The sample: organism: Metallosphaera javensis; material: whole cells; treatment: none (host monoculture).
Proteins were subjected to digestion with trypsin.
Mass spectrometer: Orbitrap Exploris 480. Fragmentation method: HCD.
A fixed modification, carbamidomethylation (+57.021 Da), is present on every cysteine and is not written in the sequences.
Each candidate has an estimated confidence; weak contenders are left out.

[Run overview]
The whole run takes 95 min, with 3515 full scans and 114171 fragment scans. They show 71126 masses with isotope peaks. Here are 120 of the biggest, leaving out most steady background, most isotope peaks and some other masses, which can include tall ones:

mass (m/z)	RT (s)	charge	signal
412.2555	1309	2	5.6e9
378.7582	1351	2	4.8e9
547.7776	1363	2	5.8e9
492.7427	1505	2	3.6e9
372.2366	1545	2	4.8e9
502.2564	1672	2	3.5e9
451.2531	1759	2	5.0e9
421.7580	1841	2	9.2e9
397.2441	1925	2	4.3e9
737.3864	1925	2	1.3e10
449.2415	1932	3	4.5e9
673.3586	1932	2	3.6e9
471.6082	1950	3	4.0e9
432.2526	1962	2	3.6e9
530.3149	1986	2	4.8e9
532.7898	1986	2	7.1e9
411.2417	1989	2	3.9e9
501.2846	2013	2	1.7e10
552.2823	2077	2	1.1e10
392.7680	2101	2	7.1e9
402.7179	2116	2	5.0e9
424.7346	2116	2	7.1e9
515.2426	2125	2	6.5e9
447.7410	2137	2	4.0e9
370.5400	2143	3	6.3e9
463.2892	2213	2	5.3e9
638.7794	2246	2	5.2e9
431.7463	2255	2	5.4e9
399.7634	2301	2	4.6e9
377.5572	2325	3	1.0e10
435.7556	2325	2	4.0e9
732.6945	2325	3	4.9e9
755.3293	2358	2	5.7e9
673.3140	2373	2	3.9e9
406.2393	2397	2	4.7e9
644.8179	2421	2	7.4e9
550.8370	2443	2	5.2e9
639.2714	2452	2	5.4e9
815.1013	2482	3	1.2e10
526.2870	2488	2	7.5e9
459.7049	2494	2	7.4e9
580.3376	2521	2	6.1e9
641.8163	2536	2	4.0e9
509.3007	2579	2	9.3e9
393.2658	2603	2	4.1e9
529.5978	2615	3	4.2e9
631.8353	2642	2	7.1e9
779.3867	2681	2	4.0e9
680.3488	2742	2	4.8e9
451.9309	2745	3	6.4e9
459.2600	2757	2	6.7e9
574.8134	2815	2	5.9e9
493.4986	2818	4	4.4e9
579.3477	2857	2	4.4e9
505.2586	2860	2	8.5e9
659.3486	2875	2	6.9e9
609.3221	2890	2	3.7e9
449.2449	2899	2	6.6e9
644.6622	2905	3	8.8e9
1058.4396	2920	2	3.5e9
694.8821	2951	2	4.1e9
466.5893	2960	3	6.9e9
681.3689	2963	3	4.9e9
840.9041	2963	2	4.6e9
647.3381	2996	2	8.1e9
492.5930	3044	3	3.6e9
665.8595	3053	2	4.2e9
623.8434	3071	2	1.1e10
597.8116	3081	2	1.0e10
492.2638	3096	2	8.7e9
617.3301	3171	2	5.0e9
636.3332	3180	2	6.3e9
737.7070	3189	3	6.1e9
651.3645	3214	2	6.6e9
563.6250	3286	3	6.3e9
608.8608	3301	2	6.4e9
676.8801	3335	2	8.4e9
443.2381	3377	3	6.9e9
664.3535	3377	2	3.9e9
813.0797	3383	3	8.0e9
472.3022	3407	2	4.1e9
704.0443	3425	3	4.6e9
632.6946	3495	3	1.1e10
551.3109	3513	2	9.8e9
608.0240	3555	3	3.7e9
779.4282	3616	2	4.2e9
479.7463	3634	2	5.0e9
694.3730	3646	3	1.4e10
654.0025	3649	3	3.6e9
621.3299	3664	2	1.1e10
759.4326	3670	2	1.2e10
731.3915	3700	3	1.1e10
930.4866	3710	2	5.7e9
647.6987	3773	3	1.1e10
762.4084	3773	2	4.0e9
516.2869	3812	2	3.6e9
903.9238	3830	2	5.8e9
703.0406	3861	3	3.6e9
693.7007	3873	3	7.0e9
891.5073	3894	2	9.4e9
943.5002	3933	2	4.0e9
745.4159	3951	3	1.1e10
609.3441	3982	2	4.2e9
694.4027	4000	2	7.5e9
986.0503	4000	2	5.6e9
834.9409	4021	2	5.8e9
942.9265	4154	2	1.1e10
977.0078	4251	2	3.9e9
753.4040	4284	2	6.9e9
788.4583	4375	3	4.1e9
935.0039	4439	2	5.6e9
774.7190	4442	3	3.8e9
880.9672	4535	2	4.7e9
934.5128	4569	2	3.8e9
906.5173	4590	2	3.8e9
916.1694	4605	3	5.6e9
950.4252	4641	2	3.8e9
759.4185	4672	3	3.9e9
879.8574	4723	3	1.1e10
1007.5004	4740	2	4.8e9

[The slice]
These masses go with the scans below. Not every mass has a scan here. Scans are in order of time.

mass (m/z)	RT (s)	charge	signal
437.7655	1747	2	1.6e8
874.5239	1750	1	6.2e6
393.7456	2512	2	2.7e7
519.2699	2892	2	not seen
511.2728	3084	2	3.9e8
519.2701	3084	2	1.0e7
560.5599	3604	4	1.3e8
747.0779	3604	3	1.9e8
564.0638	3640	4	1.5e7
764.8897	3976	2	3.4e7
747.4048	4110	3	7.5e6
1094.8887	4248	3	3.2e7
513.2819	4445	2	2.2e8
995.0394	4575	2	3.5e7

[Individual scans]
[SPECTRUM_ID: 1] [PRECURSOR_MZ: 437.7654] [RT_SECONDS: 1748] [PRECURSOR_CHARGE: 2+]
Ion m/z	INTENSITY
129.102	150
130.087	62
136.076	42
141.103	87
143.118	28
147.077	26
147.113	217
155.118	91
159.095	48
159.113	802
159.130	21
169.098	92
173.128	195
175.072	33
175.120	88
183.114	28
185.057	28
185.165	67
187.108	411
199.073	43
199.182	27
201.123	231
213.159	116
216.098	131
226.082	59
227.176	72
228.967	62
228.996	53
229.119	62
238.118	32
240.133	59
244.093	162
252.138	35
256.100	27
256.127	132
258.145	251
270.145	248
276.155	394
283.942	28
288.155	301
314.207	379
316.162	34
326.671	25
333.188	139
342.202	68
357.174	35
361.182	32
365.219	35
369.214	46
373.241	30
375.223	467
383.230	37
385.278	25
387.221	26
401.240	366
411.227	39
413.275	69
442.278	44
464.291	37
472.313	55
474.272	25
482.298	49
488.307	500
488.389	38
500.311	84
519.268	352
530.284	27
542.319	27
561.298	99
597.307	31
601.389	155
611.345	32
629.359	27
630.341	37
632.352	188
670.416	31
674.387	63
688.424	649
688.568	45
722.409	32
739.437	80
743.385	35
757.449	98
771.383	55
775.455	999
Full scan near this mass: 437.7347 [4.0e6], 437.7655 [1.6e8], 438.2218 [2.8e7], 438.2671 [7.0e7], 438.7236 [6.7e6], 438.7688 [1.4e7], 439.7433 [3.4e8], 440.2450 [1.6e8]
Likeliest peptide: VSSILVEK (confidence 99%)
Peak annotations:
| m/z | ion |
|---|---|
| 129.102 | y_1-H2O |
| 130.087 | y_1-NH3 |
| 147.077 | int. SS-CO |
| 147.113 | y_1 |
| 159.113 | a_2 |
| 169.098 | b_2-H2O |
| 173.128 | int. SI-CO |
| 175.072 | int. SS |
| 183.114 | int. SI-H2O |
| 185.165 | int. LV-CO |
| 187.108 | b_2 |
| 199.182 | int. IL-CO |
| 201.123 | int. SI |
| 213.159 | int. LV |
| 227.176 | int. IL |
| 229.119 | int. VE |
| 256.127 | b_3-H2O |
| 258.145 | y_2-H2O |
| 270.145 | int. SSI-H2O |
| 276.155 | y_2 |
| 288.155 | int. SSI |
| 314.207 | int. SIL |
| 342.202 | int. LVE |
| 369.214 | b_4-H2O |
| 375.223 | y_3 |
| 387.221 | b_4 |
| 401.240 | int. SSIL |
| 413.275 | int. SILV |
| 472.313 | a_5 |
| 482.298 | b_5-H2O |
| 488.307 | y_4 |
| 500.311 | b_5 |
| 601.389 | y_5 |
| 670.416 | y_6-H2O |
| 688.424 | y_6 |
| 757.449 | y_7-H2O |
| 775.455 | y_7 |

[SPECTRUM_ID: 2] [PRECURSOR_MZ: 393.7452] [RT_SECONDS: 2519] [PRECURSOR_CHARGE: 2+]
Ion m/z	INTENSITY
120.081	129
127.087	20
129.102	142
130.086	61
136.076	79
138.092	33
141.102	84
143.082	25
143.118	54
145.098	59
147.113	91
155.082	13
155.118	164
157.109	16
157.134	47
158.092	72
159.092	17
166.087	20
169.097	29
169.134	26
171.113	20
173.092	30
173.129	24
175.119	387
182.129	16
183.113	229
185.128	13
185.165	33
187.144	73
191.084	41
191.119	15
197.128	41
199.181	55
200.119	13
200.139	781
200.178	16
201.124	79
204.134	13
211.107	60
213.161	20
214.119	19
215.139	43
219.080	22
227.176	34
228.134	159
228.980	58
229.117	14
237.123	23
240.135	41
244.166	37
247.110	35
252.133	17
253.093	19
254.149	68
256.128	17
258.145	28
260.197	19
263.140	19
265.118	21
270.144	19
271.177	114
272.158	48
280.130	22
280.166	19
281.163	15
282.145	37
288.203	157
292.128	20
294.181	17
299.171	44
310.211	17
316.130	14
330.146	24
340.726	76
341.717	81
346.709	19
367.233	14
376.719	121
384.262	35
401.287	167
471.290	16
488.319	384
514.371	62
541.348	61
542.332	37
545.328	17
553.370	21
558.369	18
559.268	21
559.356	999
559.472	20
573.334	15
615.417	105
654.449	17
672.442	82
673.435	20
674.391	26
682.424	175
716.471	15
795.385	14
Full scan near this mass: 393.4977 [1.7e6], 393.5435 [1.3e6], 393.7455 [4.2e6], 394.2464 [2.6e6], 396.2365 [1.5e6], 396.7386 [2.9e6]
Likeliest peptide: NLASLLR (confidence 95%)
Peak annotations:
| m/z | ion |
|---|---|
| 157.109 | y_1-H2O |
| 157.134 | int. LA-CO |
| 158.092 | y_1-NH3 |
| 173.129 | int. SL-CO |
| 175.119 | y_1 |
| 183.113 | int. SL-H2O |
| 185.128 | int. LA |
| 199.181 | int. LL-CO |
| 200.139 | a_2 |
| 201.124 | int. SL |
| 211.107 | b_2-NH3 |
| 227.176 | int. LL |
| 228.134 | b_2 |
| 254.149 | int. LAS-H2O |
| 271.177 | a_3 |
| 272.158 | int. LAS |
| 281.163 | b_3-H2O |
| 282.145 | b_3-NH3 |
| 288.203 | y_2 |
| 299.171 | b_3 |
| 384.262 | y_3-NH3 |
| 401.287 | y_3 |
| 471.290 | y_4-NH3 |
| 488.319 | y_4 |
| 541.348 | y_5-H2O |
| 542.332 | y_5-NH3 |
| 559.356 | y_5 |
| 672.442 | y_6 |

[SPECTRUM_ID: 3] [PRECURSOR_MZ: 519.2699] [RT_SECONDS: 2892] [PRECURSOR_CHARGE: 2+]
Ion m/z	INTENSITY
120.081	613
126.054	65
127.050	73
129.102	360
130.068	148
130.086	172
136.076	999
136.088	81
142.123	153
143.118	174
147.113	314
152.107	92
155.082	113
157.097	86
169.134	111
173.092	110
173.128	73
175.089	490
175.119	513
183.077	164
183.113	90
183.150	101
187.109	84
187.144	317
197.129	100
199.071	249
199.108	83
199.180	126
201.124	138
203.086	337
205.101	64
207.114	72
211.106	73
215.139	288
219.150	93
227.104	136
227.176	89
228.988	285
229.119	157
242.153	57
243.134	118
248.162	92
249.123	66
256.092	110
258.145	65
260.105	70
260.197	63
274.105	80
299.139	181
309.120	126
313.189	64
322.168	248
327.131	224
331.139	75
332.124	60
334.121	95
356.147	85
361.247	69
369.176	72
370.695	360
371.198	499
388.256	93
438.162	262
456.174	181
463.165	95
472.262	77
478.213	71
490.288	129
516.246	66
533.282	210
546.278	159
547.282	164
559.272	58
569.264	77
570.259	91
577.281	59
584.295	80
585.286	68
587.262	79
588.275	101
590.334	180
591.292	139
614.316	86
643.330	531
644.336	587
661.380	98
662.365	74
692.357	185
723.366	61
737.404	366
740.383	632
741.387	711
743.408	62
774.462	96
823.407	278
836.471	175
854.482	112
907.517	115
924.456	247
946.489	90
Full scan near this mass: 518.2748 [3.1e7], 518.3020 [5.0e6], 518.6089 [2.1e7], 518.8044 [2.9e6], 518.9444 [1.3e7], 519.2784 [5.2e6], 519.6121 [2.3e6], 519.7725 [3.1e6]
Likeliest peptide: LTM(+15.99)WELTK (confidence 80%); LTMW(+15.99)ELTK (confidence 10%)
Too few site-determining ions to place the modification firmly.
Peak annotations, assuming the first:
| m/z | ion |
|---|---|
| 129.102 | y_1-H2O |
| 130.086 | y_1-NH3 |
| 147.113 | y_1 |
| 187.144 | a_2 |
| 197.129 | b_2-H2O |
| 215.139 | b_2 |
| 248.162 | y_2 |
| 361.247 | y_3 |
| 490.288 | y_4 |
| 823.407 | y_6 |
| 924.456 | y_7 |
Further peaks fit a co-eluting peptide: MAVFMAGAIK (2+, m/z 519.78): b_2 203.086, y_2 260.197, y_4 388.256, y_6 590.334, y_7 737.404, y_8 836.471, y_9 907.517

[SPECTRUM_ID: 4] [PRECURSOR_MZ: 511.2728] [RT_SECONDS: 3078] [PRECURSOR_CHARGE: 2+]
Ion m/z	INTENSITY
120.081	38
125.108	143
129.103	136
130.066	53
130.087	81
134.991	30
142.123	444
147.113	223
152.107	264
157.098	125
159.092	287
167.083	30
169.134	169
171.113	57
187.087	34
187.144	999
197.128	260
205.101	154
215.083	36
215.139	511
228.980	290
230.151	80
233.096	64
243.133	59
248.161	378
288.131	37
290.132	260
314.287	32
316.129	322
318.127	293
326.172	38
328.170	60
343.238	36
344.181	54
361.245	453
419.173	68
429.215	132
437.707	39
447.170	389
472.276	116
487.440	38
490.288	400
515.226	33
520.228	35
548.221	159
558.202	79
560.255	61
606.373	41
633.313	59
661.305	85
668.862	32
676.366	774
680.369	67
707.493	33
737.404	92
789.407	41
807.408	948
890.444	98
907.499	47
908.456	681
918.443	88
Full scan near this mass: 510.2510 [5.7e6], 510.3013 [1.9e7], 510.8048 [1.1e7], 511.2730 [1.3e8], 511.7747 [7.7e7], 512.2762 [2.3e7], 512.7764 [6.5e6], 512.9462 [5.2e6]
Likeliest peptide: LTMWELTK (confidence 99%)
Peak annotations:
| m/z | ion |
|---|---|
| 129.103 | y_1-H2O |
| 130.087 | y_1-NH3 |
| 147.113 | y_1 |
| 159.092 | immonium W |
| 187.144 | a_2 |
| 197.128 | b_2-H2O |
| 205.101 | int. TM-CO |
| 215.083 | int. TM-H2O |
| 215.139 | b_2 |
| 230.151 | y_2-H2O |
| 233.096 | int. TM |
| 243.133 | int. EL |
| 248.161 | y_2 |
| 290.132 | int. MW-CO |
| 316.129 | int. WE |
| 318.127 | int. MW |
| 326.172 | int. ELT-H2O |
| 328.170 | b_3-H2O |
| 343.238 | y_3-H2O |
| 344.181 | int. ELT |
| 361.245 | y_3 |
| 419.173 | int. TMW |
| 429.215 | int. WEL |
| 447.170 | int. MWE |
| 472.276 | y_4-H2O |
| 490.288 | y_4 |
| 548.221 | int. TMWE |
| 560.255 | int. MWEL |
| 661.305 | b_5 |
| 676.366 | y_5 |
| 789.407 | y_6-H2O |
| 807.408 | y_6 |
| 890.444 | y_7-H2O |
| 908.456 | y_7 |

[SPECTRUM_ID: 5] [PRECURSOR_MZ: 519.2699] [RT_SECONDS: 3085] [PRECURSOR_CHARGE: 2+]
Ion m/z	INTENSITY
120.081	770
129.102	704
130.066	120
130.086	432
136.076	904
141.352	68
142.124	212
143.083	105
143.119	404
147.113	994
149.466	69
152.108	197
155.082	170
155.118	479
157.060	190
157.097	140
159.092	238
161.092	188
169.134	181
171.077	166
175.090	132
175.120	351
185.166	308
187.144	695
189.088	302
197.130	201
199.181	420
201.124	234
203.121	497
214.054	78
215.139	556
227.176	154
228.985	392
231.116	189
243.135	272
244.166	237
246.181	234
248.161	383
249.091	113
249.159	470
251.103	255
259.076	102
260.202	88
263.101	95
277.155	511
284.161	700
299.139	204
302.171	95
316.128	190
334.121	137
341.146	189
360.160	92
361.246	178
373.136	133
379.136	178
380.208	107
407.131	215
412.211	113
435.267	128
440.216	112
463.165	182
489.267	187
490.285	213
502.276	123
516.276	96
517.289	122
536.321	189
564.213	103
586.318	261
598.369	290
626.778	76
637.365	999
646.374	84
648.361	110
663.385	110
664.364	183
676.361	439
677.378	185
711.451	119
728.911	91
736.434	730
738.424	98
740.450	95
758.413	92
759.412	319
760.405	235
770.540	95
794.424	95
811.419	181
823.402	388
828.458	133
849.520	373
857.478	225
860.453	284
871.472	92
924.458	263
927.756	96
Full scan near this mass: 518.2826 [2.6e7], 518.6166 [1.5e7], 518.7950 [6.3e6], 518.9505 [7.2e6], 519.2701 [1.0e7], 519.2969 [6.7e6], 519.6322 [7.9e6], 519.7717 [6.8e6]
Against scan 4, the neutral mass is about 15.99 Da heavier. Recurring here: scan 4's b_2, y_1, y_2, y_3, y_4 and y_5. Shifted by that mass: that scan's y_6 to 823.402, y_7 to 924.458.
Likeliest peptide: LTM(+15.99)WELTK (confidence 99%)
Peak annotations:
| m/z | ion |
|---|---|
| 129.102 | y_1-H2O |
| 130.086 | y_1-NH3 |
| 147.113 | y_1 |
| 159.092 | immonium W |
| 187.144 | a_2 |
| 197.130 | b_2-H2O |
| 215.139 | b_2 |
| 248.161 | y_2 |
| 361.246 | y_3 |
| 380.208 | y_6-CH4SO^2 |
| 412.211 | y_6^2 |
| 463.165 | int. M(+15.99)WE |
| 490.285 | y_4 |
| 564.213 | int. TM(+15.99)WE |
| 676.361 | y_5 |
| 823.402 | y_6 |
| 860.453 | y_7-CH4SO |
| 924.458 | y_7 |
Further peaks fit a co-eluting peptide: STLVTTIFR (2+, m/z 519.30): y_1 175.120, b_2 189.088, b_3 302.171, y_4 536.321, y_5 637.365, y_6 736.434, y_7 849.520

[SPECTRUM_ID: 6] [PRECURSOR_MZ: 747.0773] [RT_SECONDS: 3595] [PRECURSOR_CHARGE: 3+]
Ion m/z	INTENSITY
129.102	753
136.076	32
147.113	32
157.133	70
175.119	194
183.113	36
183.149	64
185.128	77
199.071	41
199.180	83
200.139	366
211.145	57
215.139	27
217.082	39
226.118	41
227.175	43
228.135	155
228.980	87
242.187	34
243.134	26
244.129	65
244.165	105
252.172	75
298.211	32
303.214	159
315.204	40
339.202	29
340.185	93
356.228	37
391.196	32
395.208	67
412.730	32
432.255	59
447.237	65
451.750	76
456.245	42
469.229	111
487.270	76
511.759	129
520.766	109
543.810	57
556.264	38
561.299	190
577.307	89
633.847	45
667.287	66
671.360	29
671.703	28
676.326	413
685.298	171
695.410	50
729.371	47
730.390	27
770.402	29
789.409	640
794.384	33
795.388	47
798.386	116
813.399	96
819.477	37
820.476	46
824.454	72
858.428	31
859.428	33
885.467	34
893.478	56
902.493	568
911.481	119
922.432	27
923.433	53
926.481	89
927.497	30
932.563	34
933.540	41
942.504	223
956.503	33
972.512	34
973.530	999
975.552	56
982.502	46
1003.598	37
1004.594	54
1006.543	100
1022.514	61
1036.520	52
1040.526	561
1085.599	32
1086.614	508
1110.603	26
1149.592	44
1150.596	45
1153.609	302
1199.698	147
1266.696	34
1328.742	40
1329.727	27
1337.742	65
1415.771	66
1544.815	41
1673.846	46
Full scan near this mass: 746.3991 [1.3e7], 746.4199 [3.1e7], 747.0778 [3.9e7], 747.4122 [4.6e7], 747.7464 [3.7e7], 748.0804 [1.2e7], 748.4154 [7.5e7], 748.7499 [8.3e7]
Likeliest peptide: NLKPLEESEIIAIIDEEKR (confidence 99%)
Peak annotations:
| m/z | ion |
|---|---|
| 157.133 | int. IA-CO |
| 175.119 | y_1 |
| 183.149 | int. PL-CO |
| 185.128 | int. IA |
| 199.071 | int. ES-H2O |
| 199.180 | int. II-CO |
| 200.139 | a_2 |
| 211.145 | int. PL |
| 215.139 | int. LE-CO |
| 217.082 | int. ES |
| 227.175 | int. II |
| 228.135 | b_2 |
| 242.187 | int. LK |
| 243.134 | int. LE |
| 298.211 | int. IIA |
| 303.214 | y_2 |
| 339.202 | b_3-NH3 |
| 340.185 | int. PLE |
| 356.228 | b_3 |
| 395.208 | y_6^2 |
| 412.730 | b_7^2 |
| 432.255 | y_3 |
| 447.237 | b_8-H2O^2 |
| 451.750 | y_7^2 |
| 456.245 | b_8^2 |
| 469.229 | int. PLEE |
| 487.270 | y_8^2 |
| 511.759 | b_9-H2O^2 |
| 520.766 | b_9^2 |
| 543.810 | y_9^2 |
| 556.264 | int. PLEES |
| 561.299 | y_4 |
| 577.307 | b_10^2 |
| 633.847 | b_11^2 |
| 676.326 | y_5 |
| 685.298 | int. PLEESE |
| 695.410 | b_6 |
| 789.409 | y_6 |
| 824.454 | b_7 |
| 885.467 | y_7-NH3 |
| 893.478 | b_8-H2O |
| 902.493 | y_7 |
| 911.481 | b_8 |
| 942.504 | y_16^2 |
| 956.503 | y_8-NH3 |
| 973.530 | y_8 |
| 1006.543 | y_17^2 |
| 1022.514 | b_9-H2O |
| 1040.526 | b_9 |
| 1086.614 | y_9 |
| 1153.609 | b_10 |
| 1199.698 | y_10 |
| 1266.696 | b_11 |
| 1328.742 | y_11 |
| 1415.771 | y_12 |
| 1544.815 | y_13 |
| 1673.846 | y_14 |

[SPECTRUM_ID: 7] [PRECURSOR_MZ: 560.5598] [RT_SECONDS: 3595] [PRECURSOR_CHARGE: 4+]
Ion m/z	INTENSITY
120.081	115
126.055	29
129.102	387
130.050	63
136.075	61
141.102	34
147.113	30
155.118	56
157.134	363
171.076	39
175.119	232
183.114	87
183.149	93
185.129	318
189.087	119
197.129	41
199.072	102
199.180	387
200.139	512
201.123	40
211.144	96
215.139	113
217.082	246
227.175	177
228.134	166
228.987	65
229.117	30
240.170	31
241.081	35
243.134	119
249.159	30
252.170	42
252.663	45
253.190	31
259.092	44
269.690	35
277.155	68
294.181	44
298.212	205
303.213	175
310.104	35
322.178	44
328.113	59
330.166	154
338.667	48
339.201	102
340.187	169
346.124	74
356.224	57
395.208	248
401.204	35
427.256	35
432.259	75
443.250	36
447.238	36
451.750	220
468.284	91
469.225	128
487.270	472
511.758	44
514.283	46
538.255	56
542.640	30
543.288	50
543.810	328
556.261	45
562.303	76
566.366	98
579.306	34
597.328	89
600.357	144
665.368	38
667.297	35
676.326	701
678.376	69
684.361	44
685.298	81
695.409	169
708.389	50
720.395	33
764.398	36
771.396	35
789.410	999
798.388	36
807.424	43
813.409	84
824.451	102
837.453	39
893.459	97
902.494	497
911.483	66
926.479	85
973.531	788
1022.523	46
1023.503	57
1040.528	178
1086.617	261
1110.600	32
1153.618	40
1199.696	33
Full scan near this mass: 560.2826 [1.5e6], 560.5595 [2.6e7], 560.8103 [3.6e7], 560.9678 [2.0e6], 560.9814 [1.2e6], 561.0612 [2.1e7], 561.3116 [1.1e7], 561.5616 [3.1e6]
The same neutral mass as scan 6, in a different charge state and at about the same time. The peaks in common include scan 6's y_6^2, y_7, y_7^2, y_8, y_8^2, y_9, y_9^2 and y_10.
Likeliest peptide: NLKPLEESEIIAIIDEEKR (confidence 99%)
Peak annotations:
| m/z | ion |
|---|---|
| 157.134 | int. IA-CO |
| 175.119 | y_1 |
| 183.149 | int. PL-CO |
| 185.129 | int. IA |
| 189.087 | int. ES-CO |
| 199.072 | int. ES-H2O |
| 199.180 | int. II-CO |
| 200.139 | a_2 |
| 201.123 | int. ID-CO |
| 211.144 | int. PL |
| 215.139 | int. LE-CO |
| 217.082 | int. ES |
| 227.175 | int. II |
| 228.134 | b_2 |
| 229.117 | int. ID |
| 241.081 | int. EE-H2O |
| 243.134 | int. LE |
| 259.092 | int. EE |
| 298.212 | int. IIA |
| 303.213 | y_2 |
| 322.178 | int. PLE-H2O |
| 328.113 | int. EES-H2O |
| 330.166 | int. SEI |
| 338.667 | y_5^2 |
| 339.201 | b_3-NH3 |
| 340.187 | int. PLE |
| 346.124 | int. EES |
| 395.208 | y_6^2 |
| 427.256 | int. EIIA |
| 432.259 | y_3 |
| 443.250 | int. SEII |
| 447.238 | b_8-H2O^2 |
| 451.750 | y_7^2 |
| 468.284 | int. KPLE |
| 487.270 | y_8^2 |
| 511.758 | b_9-H2O^2 |
| 543.288 | y_4-H2O |
| 543.810 | y_9^2 |
| 556.261 | int. PLEES |
| 566.366 | b_5 |
| 600.357 | y_10^2 |
| 676.326 | y_5 |
| 678.376 | b_6-NH3 |
| 695.409 | b_6 |
| 708.389 | y_12^2 |
| 764.398 | y_13-NH3^2 |
| 771.396 | y_6-H2O |
| 789.410 | y_6 |
| 807.424 | b_7-NH3 |
| 824.451 | b_7 |
| 902.494 | y_7 |
| 911.483 | b_8 |
| 973.531 | y_8 |
| 1022.523 | b_9-H2O |
| 1023.503 | b_9-NH3 |
| 1040.528 | b_9 |
| 1086.617 | y_9 |
| 1153.618 | b_10 |
| 1199.696 | y_10 |

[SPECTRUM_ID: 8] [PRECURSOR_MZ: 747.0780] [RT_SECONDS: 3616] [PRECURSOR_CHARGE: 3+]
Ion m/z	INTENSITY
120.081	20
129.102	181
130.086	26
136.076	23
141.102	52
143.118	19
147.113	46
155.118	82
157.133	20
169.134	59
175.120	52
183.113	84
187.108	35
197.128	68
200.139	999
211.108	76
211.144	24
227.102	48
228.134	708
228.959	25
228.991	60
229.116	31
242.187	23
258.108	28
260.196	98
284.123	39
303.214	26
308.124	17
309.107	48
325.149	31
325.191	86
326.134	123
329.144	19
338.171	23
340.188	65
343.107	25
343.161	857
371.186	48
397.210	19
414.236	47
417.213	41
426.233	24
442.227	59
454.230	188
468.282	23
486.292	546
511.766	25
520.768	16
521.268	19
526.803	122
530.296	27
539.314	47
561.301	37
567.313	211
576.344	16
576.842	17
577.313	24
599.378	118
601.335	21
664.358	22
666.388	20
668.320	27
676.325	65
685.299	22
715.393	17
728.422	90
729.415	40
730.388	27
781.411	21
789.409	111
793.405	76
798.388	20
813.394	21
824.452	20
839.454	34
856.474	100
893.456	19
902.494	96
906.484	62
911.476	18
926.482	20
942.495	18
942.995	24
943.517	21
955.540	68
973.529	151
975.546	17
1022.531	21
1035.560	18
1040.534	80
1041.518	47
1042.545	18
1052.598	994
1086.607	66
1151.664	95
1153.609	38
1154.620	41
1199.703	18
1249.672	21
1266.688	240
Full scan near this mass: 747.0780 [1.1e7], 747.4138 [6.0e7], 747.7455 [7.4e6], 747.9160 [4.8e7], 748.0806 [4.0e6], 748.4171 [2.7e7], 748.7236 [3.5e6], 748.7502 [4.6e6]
The same neutral mass as scan 7, in a different charge state and at about the same time. Shared peaks include scan 7's y_1, y_2, y_5, y_6, y_7, y_8, y_9 and y_10.
Likeliest peptide: NLKPLEESEIIAIIDEEKR (confidence 99%)
Peak annotations:
| m/z | ion |
|---|---|
| 175.120 | y_1 |
| 200.139 | a_2 |
| 211.108 | b_2-NH3 |
| 228.134 | b_2 |
| 303.214 | y_2 |
| 340.188 | int. PLE |
| 468.282 | int. KPLE |
| 511.766 | b_9-H2O^2 |
| 520.768 | b_9^2 |
| 521.268 | b_9^2 13C |
| 561.301 | y_4 |
| 577.313 | b_10^2 |
| 676.325 | y_5 |
| 685.299 | int. PLEESE |
| 789.409 | y_6 |
| 824.452 | b_7 |
| 893.456 | b_8-H2O |
| 902.494 | y_7 |
| 911.476 | b_8 |
| 942.495 | y_16^2 |
| 942.995 | y_16^2 13C |
| 973.529 | y_8 |
| 1022.531 | b_9-H2O |
| 1040.534 | b_9 |
| 1086.607 | y_9 |
| 1153.609 | b_10 |
| 1154.620 | b_10 13C |
| 1199.703 | y_10 |
| 1249.672 | b_11-NH3 |
| 1266.688 | b_11 |

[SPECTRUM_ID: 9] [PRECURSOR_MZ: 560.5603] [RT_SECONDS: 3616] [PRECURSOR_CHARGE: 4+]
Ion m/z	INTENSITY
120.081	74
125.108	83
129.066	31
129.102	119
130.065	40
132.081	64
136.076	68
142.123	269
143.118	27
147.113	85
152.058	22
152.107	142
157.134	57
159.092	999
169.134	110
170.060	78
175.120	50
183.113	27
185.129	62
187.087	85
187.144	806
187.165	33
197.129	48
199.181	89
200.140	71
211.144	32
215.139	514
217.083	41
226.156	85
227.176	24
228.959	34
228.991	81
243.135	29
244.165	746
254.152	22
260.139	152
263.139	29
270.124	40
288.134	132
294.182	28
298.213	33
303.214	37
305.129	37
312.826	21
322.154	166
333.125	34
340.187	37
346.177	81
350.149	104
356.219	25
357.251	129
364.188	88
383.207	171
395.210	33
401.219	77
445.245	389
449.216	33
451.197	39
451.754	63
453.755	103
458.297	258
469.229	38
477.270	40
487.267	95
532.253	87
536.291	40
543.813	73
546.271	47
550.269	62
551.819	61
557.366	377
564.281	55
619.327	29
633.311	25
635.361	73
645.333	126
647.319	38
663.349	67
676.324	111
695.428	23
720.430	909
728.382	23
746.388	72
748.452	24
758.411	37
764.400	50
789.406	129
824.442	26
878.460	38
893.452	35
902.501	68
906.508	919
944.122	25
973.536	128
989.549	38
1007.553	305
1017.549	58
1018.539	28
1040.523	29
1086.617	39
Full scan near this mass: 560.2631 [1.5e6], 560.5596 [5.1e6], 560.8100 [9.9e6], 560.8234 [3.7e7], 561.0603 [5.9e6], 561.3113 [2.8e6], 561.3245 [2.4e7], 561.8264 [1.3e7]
Same neutral mass as scan 8, at another charge and at about the same time. The peaks in common include that scan's b_9, y_1, y_2, y_5, y_6, y_7, y_8 and y_9.
Likeliest peptide: NLKPLEESEIIAIIDEEKR (confidence 90%)
Peak annotations:
| m/z | ion |
|---|---|
| 175.120 | y_1 |
| 200.140 | a_2 |
| 303.214 | y_2 |
| 395.210 | y_6^2 |
| 451.754 | y_7^2 |
| 487.267 | y_8^2 |
| 543.813 | y_9^2 |
| 676.324 | y_5 |
| 764.400 | y_13-NH3^2 |
| 789.406 | y_6 |
| 824.442 | b_7 |
| 902.501 | y_7 |
| 973.536 | y_8 |
| 1040.523 | b_9 |
| 1086.617 | y_9 |

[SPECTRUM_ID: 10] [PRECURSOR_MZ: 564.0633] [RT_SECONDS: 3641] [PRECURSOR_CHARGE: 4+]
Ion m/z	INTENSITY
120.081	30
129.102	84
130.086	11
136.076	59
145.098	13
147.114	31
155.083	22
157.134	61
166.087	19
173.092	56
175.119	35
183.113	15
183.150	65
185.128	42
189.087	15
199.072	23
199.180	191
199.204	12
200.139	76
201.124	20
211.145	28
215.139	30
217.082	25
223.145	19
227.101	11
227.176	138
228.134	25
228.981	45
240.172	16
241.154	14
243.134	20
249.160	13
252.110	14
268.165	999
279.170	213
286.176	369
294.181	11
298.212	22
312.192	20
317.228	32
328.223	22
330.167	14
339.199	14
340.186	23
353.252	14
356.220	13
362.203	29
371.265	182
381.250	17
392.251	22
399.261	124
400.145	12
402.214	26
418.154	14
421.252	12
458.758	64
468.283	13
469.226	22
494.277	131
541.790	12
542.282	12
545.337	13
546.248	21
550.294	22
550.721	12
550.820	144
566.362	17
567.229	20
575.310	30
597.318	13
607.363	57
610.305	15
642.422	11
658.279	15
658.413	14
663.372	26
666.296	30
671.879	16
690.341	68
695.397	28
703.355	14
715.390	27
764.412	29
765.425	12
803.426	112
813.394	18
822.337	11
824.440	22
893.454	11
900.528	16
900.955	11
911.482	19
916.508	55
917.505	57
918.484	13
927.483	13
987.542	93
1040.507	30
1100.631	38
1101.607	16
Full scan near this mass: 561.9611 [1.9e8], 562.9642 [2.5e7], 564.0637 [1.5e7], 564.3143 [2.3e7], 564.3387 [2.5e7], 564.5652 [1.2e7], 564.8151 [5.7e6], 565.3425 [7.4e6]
Compared with scan 8, this peptide measures about 14.01 Da heavier. The peaks in common include scan 8's b_2, b_7, b_8 and y_1. Shifted by that mass: that scan's y_2 to 317.228, y_4 to 575.310, y_5 to 690.341, y_6 to 803.426, y_7 to 916.508.
Likeliest peptide: NLKPLEESEIIAIIDEEK(+14.02)R (confidence 80%)
Peak annotations:
| m/z | ion |
|---|---|
| 175.119 | y_1 |
| 200.139 | a_2 |
| 228.134 | b_2 |
| 298.212 | int. IIA |
| 317.228 | y_2 |
| 330.167 | int. SEI |
| 339.199 | b_3-NH3 |
| 340.186 | int. PLE |
| 356.220 | int. EII |
| 402.214 | y_6^2 |
| 458.758 | y_7^2 |
| 468.283 | int. KPLE |
| 469.226 | int. PLEE |
| 494.277 | y_8^2 |
| 550.820 | y_9^2 |
| 566.362 | b_5 |
| 575.310 | y_4 |
| 607.363 | y_10^2 |
| 663.372 | y_11-NH3^2 |
| 671.879 | y_11^2 |
| 690.341 | y_5 |
| 695.397 | b_6 |
| 715.390 | y_12^2 |
| 803.426 | y_6 |
| 824.440 | b_7 |
| 911.482 | b_8 |
| 916.508 | y_7 |
| 917.505 | y_7 13C |
| 987.542 | y_8 |
| 1040.507 | b_9 |
| 1100.631 | y_9 |

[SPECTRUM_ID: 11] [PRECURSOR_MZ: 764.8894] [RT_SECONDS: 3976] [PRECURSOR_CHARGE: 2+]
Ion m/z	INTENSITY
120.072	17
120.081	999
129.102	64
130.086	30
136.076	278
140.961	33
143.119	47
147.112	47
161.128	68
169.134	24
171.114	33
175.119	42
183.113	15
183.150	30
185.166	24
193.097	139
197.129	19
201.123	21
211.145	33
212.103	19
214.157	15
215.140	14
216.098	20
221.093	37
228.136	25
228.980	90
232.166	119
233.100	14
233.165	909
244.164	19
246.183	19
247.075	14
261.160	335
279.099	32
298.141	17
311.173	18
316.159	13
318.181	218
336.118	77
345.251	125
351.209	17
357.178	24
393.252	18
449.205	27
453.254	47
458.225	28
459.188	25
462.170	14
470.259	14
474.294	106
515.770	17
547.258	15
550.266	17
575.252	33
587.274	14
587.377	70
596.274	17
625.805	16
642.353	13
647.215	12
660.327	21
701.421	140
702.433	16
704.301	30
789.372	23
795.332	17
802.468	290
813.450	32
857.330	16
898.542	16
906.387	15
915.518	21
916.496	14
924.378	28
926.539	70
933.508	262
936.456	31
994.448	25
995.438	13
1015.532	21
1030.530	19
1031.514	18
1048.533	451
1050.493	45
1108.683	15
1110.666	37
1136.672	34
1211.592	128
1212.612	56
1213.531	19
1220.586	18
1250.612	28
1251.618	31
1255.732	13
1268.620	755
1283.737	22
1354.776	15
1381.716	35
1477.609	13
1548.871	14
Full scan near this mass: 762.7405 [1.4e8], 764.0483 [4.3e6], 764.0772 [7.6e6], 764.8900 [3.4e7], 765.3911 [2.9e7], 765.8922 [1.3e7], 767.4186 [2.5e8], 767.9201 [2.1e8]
Likeliest peptide: not identified

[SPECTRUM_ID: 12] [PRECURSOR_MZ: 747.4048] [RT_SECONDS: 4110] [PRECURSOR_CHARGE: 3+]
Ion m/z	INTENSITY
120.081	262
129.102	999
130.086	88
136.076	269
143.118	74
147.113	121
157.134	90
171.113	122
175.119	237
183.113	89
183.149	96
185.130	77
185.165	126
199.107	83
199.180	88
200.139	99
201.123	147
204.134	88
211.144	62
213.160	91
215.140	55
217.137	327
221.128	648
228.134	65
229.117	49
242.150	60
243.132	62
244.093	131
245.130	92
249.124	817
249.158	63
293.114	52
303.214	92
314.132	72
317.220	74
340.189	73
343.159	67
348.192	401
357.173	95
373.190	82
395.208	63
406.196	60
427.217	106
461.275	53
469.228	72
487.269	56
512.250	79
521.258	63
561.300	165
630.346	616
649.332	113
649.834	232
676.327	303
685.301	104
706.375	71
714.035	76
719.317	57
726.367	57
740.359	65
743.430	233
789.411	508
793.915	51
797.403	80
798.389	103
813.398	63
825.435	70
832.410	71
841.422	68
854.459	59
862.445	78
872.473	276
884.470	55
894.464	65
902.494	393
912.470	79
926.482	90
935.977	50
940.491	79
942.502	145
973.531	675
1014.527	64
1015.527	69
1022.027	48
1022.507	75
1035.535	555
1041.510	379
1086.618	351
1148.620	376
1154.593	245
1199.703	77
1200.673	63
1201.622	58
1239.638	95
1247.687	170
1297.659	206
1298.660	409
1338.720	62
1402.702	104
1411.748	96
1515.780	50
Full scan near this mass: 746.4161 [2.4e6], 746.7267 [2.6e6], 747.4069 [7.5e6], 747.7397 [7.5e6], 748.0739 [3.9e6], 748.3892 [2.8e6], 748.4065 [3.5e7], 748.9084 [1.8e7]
Compared with scan 8, the neutral mass is about 0.98 Da heavier. The peaks in common include scan 8's y_4, y_5, y_6, y_7, y_8, y_9, y_10 and y_16^2. Shifted by that mass, divided by the ion's charge: that scan's b_2 to 229.117, b_7 to 825.435, b_8 to 912.470, b_9 to 1041.510, b_9^2 to 521.258.
Likeliest peptide: N(+0.98)LKPLEESEIIAIIDEEKR (confidence 98%)
Peak annotations:
| m/z | ion |
|---|---|
| 175.119 | y_1 |
| 201.123 | a_2 |
| 229.117 | b_2 |
| 303.214 | y_2 |
| 340.189 | b_3-NH3 |
| 395.208 | y_6^2 |
| 469.228 | int. PLEE |
| 487.269 | y_8^2 |
| 512.250 | b_9-H2O^2 |
| 521.258 | b_9^2 |
| 561.300 | y_4 |
| 676.327 | y_5 |
| 685.301 | int. PLEESE |
| 789.411 | y_6 |
| 825.435 | b_7 |
| 884.470 | a_8 |
| 894.464 | b_8-H2O |
| 902.494 | y_7 |
| 912.470 | b_8 |
| 942.502 | y_16^2 |
| 973.531 | y_8 |
| 1041.510 | b_9 |
| 1086.618 | y_9 |
| 1154.593 | b_10 |
| 1199.703 | y_10 |
| 1338.720 | b_12 |

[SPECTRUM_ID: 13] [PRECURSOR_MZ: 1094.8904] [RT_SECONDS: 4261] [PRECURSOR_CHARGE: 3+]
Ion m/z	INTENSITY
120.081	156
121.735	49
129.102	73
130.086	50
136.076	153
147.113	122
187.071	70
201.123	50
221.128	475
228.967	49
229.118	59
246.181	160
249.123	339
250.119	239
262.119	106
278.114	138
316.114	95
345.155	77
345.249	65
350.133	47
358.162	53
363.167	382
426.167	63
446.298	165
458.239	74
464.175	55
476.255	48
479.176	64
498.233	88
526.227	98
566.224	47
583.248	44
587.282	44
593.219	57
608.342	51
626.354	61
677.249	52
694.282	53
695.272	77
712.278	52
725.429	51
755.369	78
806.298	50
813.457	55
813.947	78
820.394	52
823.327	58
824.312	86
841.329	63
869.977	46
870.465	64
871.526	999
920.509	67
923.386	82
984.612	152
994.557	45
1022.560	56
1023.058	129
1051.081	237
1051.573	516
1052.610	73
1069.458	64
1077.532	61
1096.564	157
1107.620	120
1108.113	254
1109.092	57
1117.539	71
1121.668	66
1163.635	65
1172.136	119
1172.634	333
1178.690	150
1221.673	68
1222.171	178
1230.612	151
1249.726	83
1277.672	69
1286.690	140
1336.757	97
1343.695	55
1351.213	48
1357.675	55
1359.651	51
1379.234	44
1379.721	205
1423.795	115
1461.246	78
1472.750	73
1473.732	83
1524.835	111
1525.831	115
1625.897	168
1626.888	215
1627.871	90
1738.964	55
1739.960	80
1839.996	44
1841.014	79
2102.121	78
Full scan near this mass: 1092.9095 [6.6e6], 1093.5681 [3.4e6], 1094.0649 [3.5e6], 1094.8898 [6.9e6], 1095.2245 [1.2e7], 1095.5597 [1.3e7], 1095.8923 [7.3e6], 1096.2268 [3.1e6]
Likeliest peptide: none found

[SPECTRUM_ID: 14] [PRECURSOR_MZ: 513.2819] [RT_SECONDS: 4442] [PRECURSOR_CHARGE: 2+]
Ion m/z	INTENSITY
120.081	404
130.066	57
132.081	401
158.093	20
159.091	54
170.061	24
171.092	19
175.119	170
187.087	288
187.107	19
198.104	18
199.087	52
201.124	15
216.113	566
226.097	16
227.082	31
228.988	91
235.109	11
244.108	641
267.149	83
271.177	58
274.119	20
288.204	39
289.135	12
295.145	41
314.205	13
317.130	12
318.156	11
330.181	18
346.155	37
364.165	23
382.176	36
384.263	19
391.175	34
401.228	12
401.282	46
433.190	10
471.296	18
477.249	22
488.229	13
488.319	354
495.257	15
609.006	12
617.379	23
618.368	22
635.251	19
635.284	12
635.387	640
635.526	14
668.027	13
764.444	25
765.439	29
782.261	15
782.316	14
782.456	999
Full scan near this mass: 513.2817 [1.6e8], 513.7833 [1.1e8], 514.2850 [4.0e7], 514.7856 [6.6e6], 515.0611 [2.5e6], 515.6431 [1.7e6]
Likeliest peptide: GWFFSLLR (confidence 99%)
Peak annotations:
| m/z | ion |
|---|---|
| 120.081 | immonium F |
| 158.093 | y_1-NH3 |
| 159.091 | immonium W |
| 175.119 | y_1 |
| 201.124 | int. SL |
| 216.113 | a_2 |
| 226.097 | b_2-H2O |
| 235.109 | int. FS |
| 244.108 | b_2 |
| 267.149 | int. FF-CO |
| 271.177 | y_2-NH3 |
| 288.204 | y_2 |
| 295.145 | int. FF |
| 314.205 | int. SLL |
| 364.165 | int. FFS-H2O |
| 382.176 | int. FFS |
| 384.263 | y_3-NH3 |
| 391.175 | b_3 |
| 471.296 | y_4-NH3 |
| 488.319 | y_4 |
| 495.257 | int. FFSL |
| 617.379 | y_5-H2O |
| 635.387 | y_5 |
| 764.444 | y_6-H2O |
| 782.456 | y_6 |

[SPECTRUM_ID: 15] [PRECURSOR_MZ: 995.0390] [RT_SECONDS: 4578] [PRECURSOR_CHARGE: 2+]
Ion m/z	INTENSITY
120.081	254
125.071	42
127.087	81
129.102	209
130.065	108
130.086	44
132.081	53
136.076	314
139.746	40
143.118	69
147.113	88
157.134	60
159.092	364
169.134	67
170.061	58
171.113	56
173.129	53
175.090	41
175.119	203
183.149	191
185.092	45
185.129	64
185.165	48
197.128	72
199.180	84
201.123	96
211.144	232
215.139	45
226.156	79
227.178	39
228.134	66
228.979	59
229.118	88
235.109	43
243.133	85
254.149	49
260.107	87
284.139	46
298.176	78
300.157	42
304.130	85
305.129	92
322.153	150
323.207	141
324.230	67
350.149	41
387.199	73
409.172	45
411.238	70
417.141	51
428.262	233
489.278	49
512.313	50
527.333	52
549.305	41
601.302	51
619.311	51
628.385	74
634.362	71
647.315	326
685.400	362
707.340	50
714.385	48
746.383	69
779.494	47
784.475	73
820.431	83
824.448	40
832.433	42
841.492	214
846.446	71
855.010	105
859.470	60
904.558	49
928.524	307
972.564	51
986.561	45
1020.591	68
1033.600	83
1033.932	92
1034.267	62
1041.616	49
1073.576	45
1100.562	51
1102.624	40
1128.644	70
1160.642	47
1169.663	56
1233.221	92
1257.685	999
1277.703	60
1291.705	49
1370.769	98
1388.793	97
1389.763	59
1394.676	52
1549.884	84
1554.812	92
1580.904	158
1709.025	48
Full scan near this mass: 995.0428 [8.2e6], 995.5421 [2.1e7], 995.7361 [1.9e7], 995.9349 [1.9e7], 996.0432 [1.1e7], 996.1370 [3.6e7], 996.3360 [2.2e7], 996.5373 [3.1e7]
Likeliest peptide: unknown

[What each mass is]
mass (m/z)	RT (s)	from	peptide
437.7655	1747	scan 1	VSSILVEK
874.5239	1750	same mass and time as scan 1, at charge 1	VSSILVEK
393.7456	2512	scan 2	NLASLLR
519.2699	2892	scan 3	LTM(+15.99)WELTK (site uncertain)
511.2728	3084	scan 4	LTMWELTK
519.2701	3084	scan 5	LTM(+15.99)WELTK
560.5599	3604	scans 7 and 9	NLKPLEESEIIAIIDEEKR
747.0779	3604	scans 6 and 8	NLKPLEESEIIAIIDEEKR
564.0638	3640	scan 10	NLKPLEESEIIAIIDEEK(+14.02)R (uncertain)
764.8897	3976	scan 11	unlabelled
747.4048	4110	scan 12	N(+0.98)LKPLEESEIIAIIDEEKR
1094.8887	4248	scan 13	unlabelled
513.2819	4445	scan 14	GWFFSLLR
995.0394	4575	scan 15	unlabelled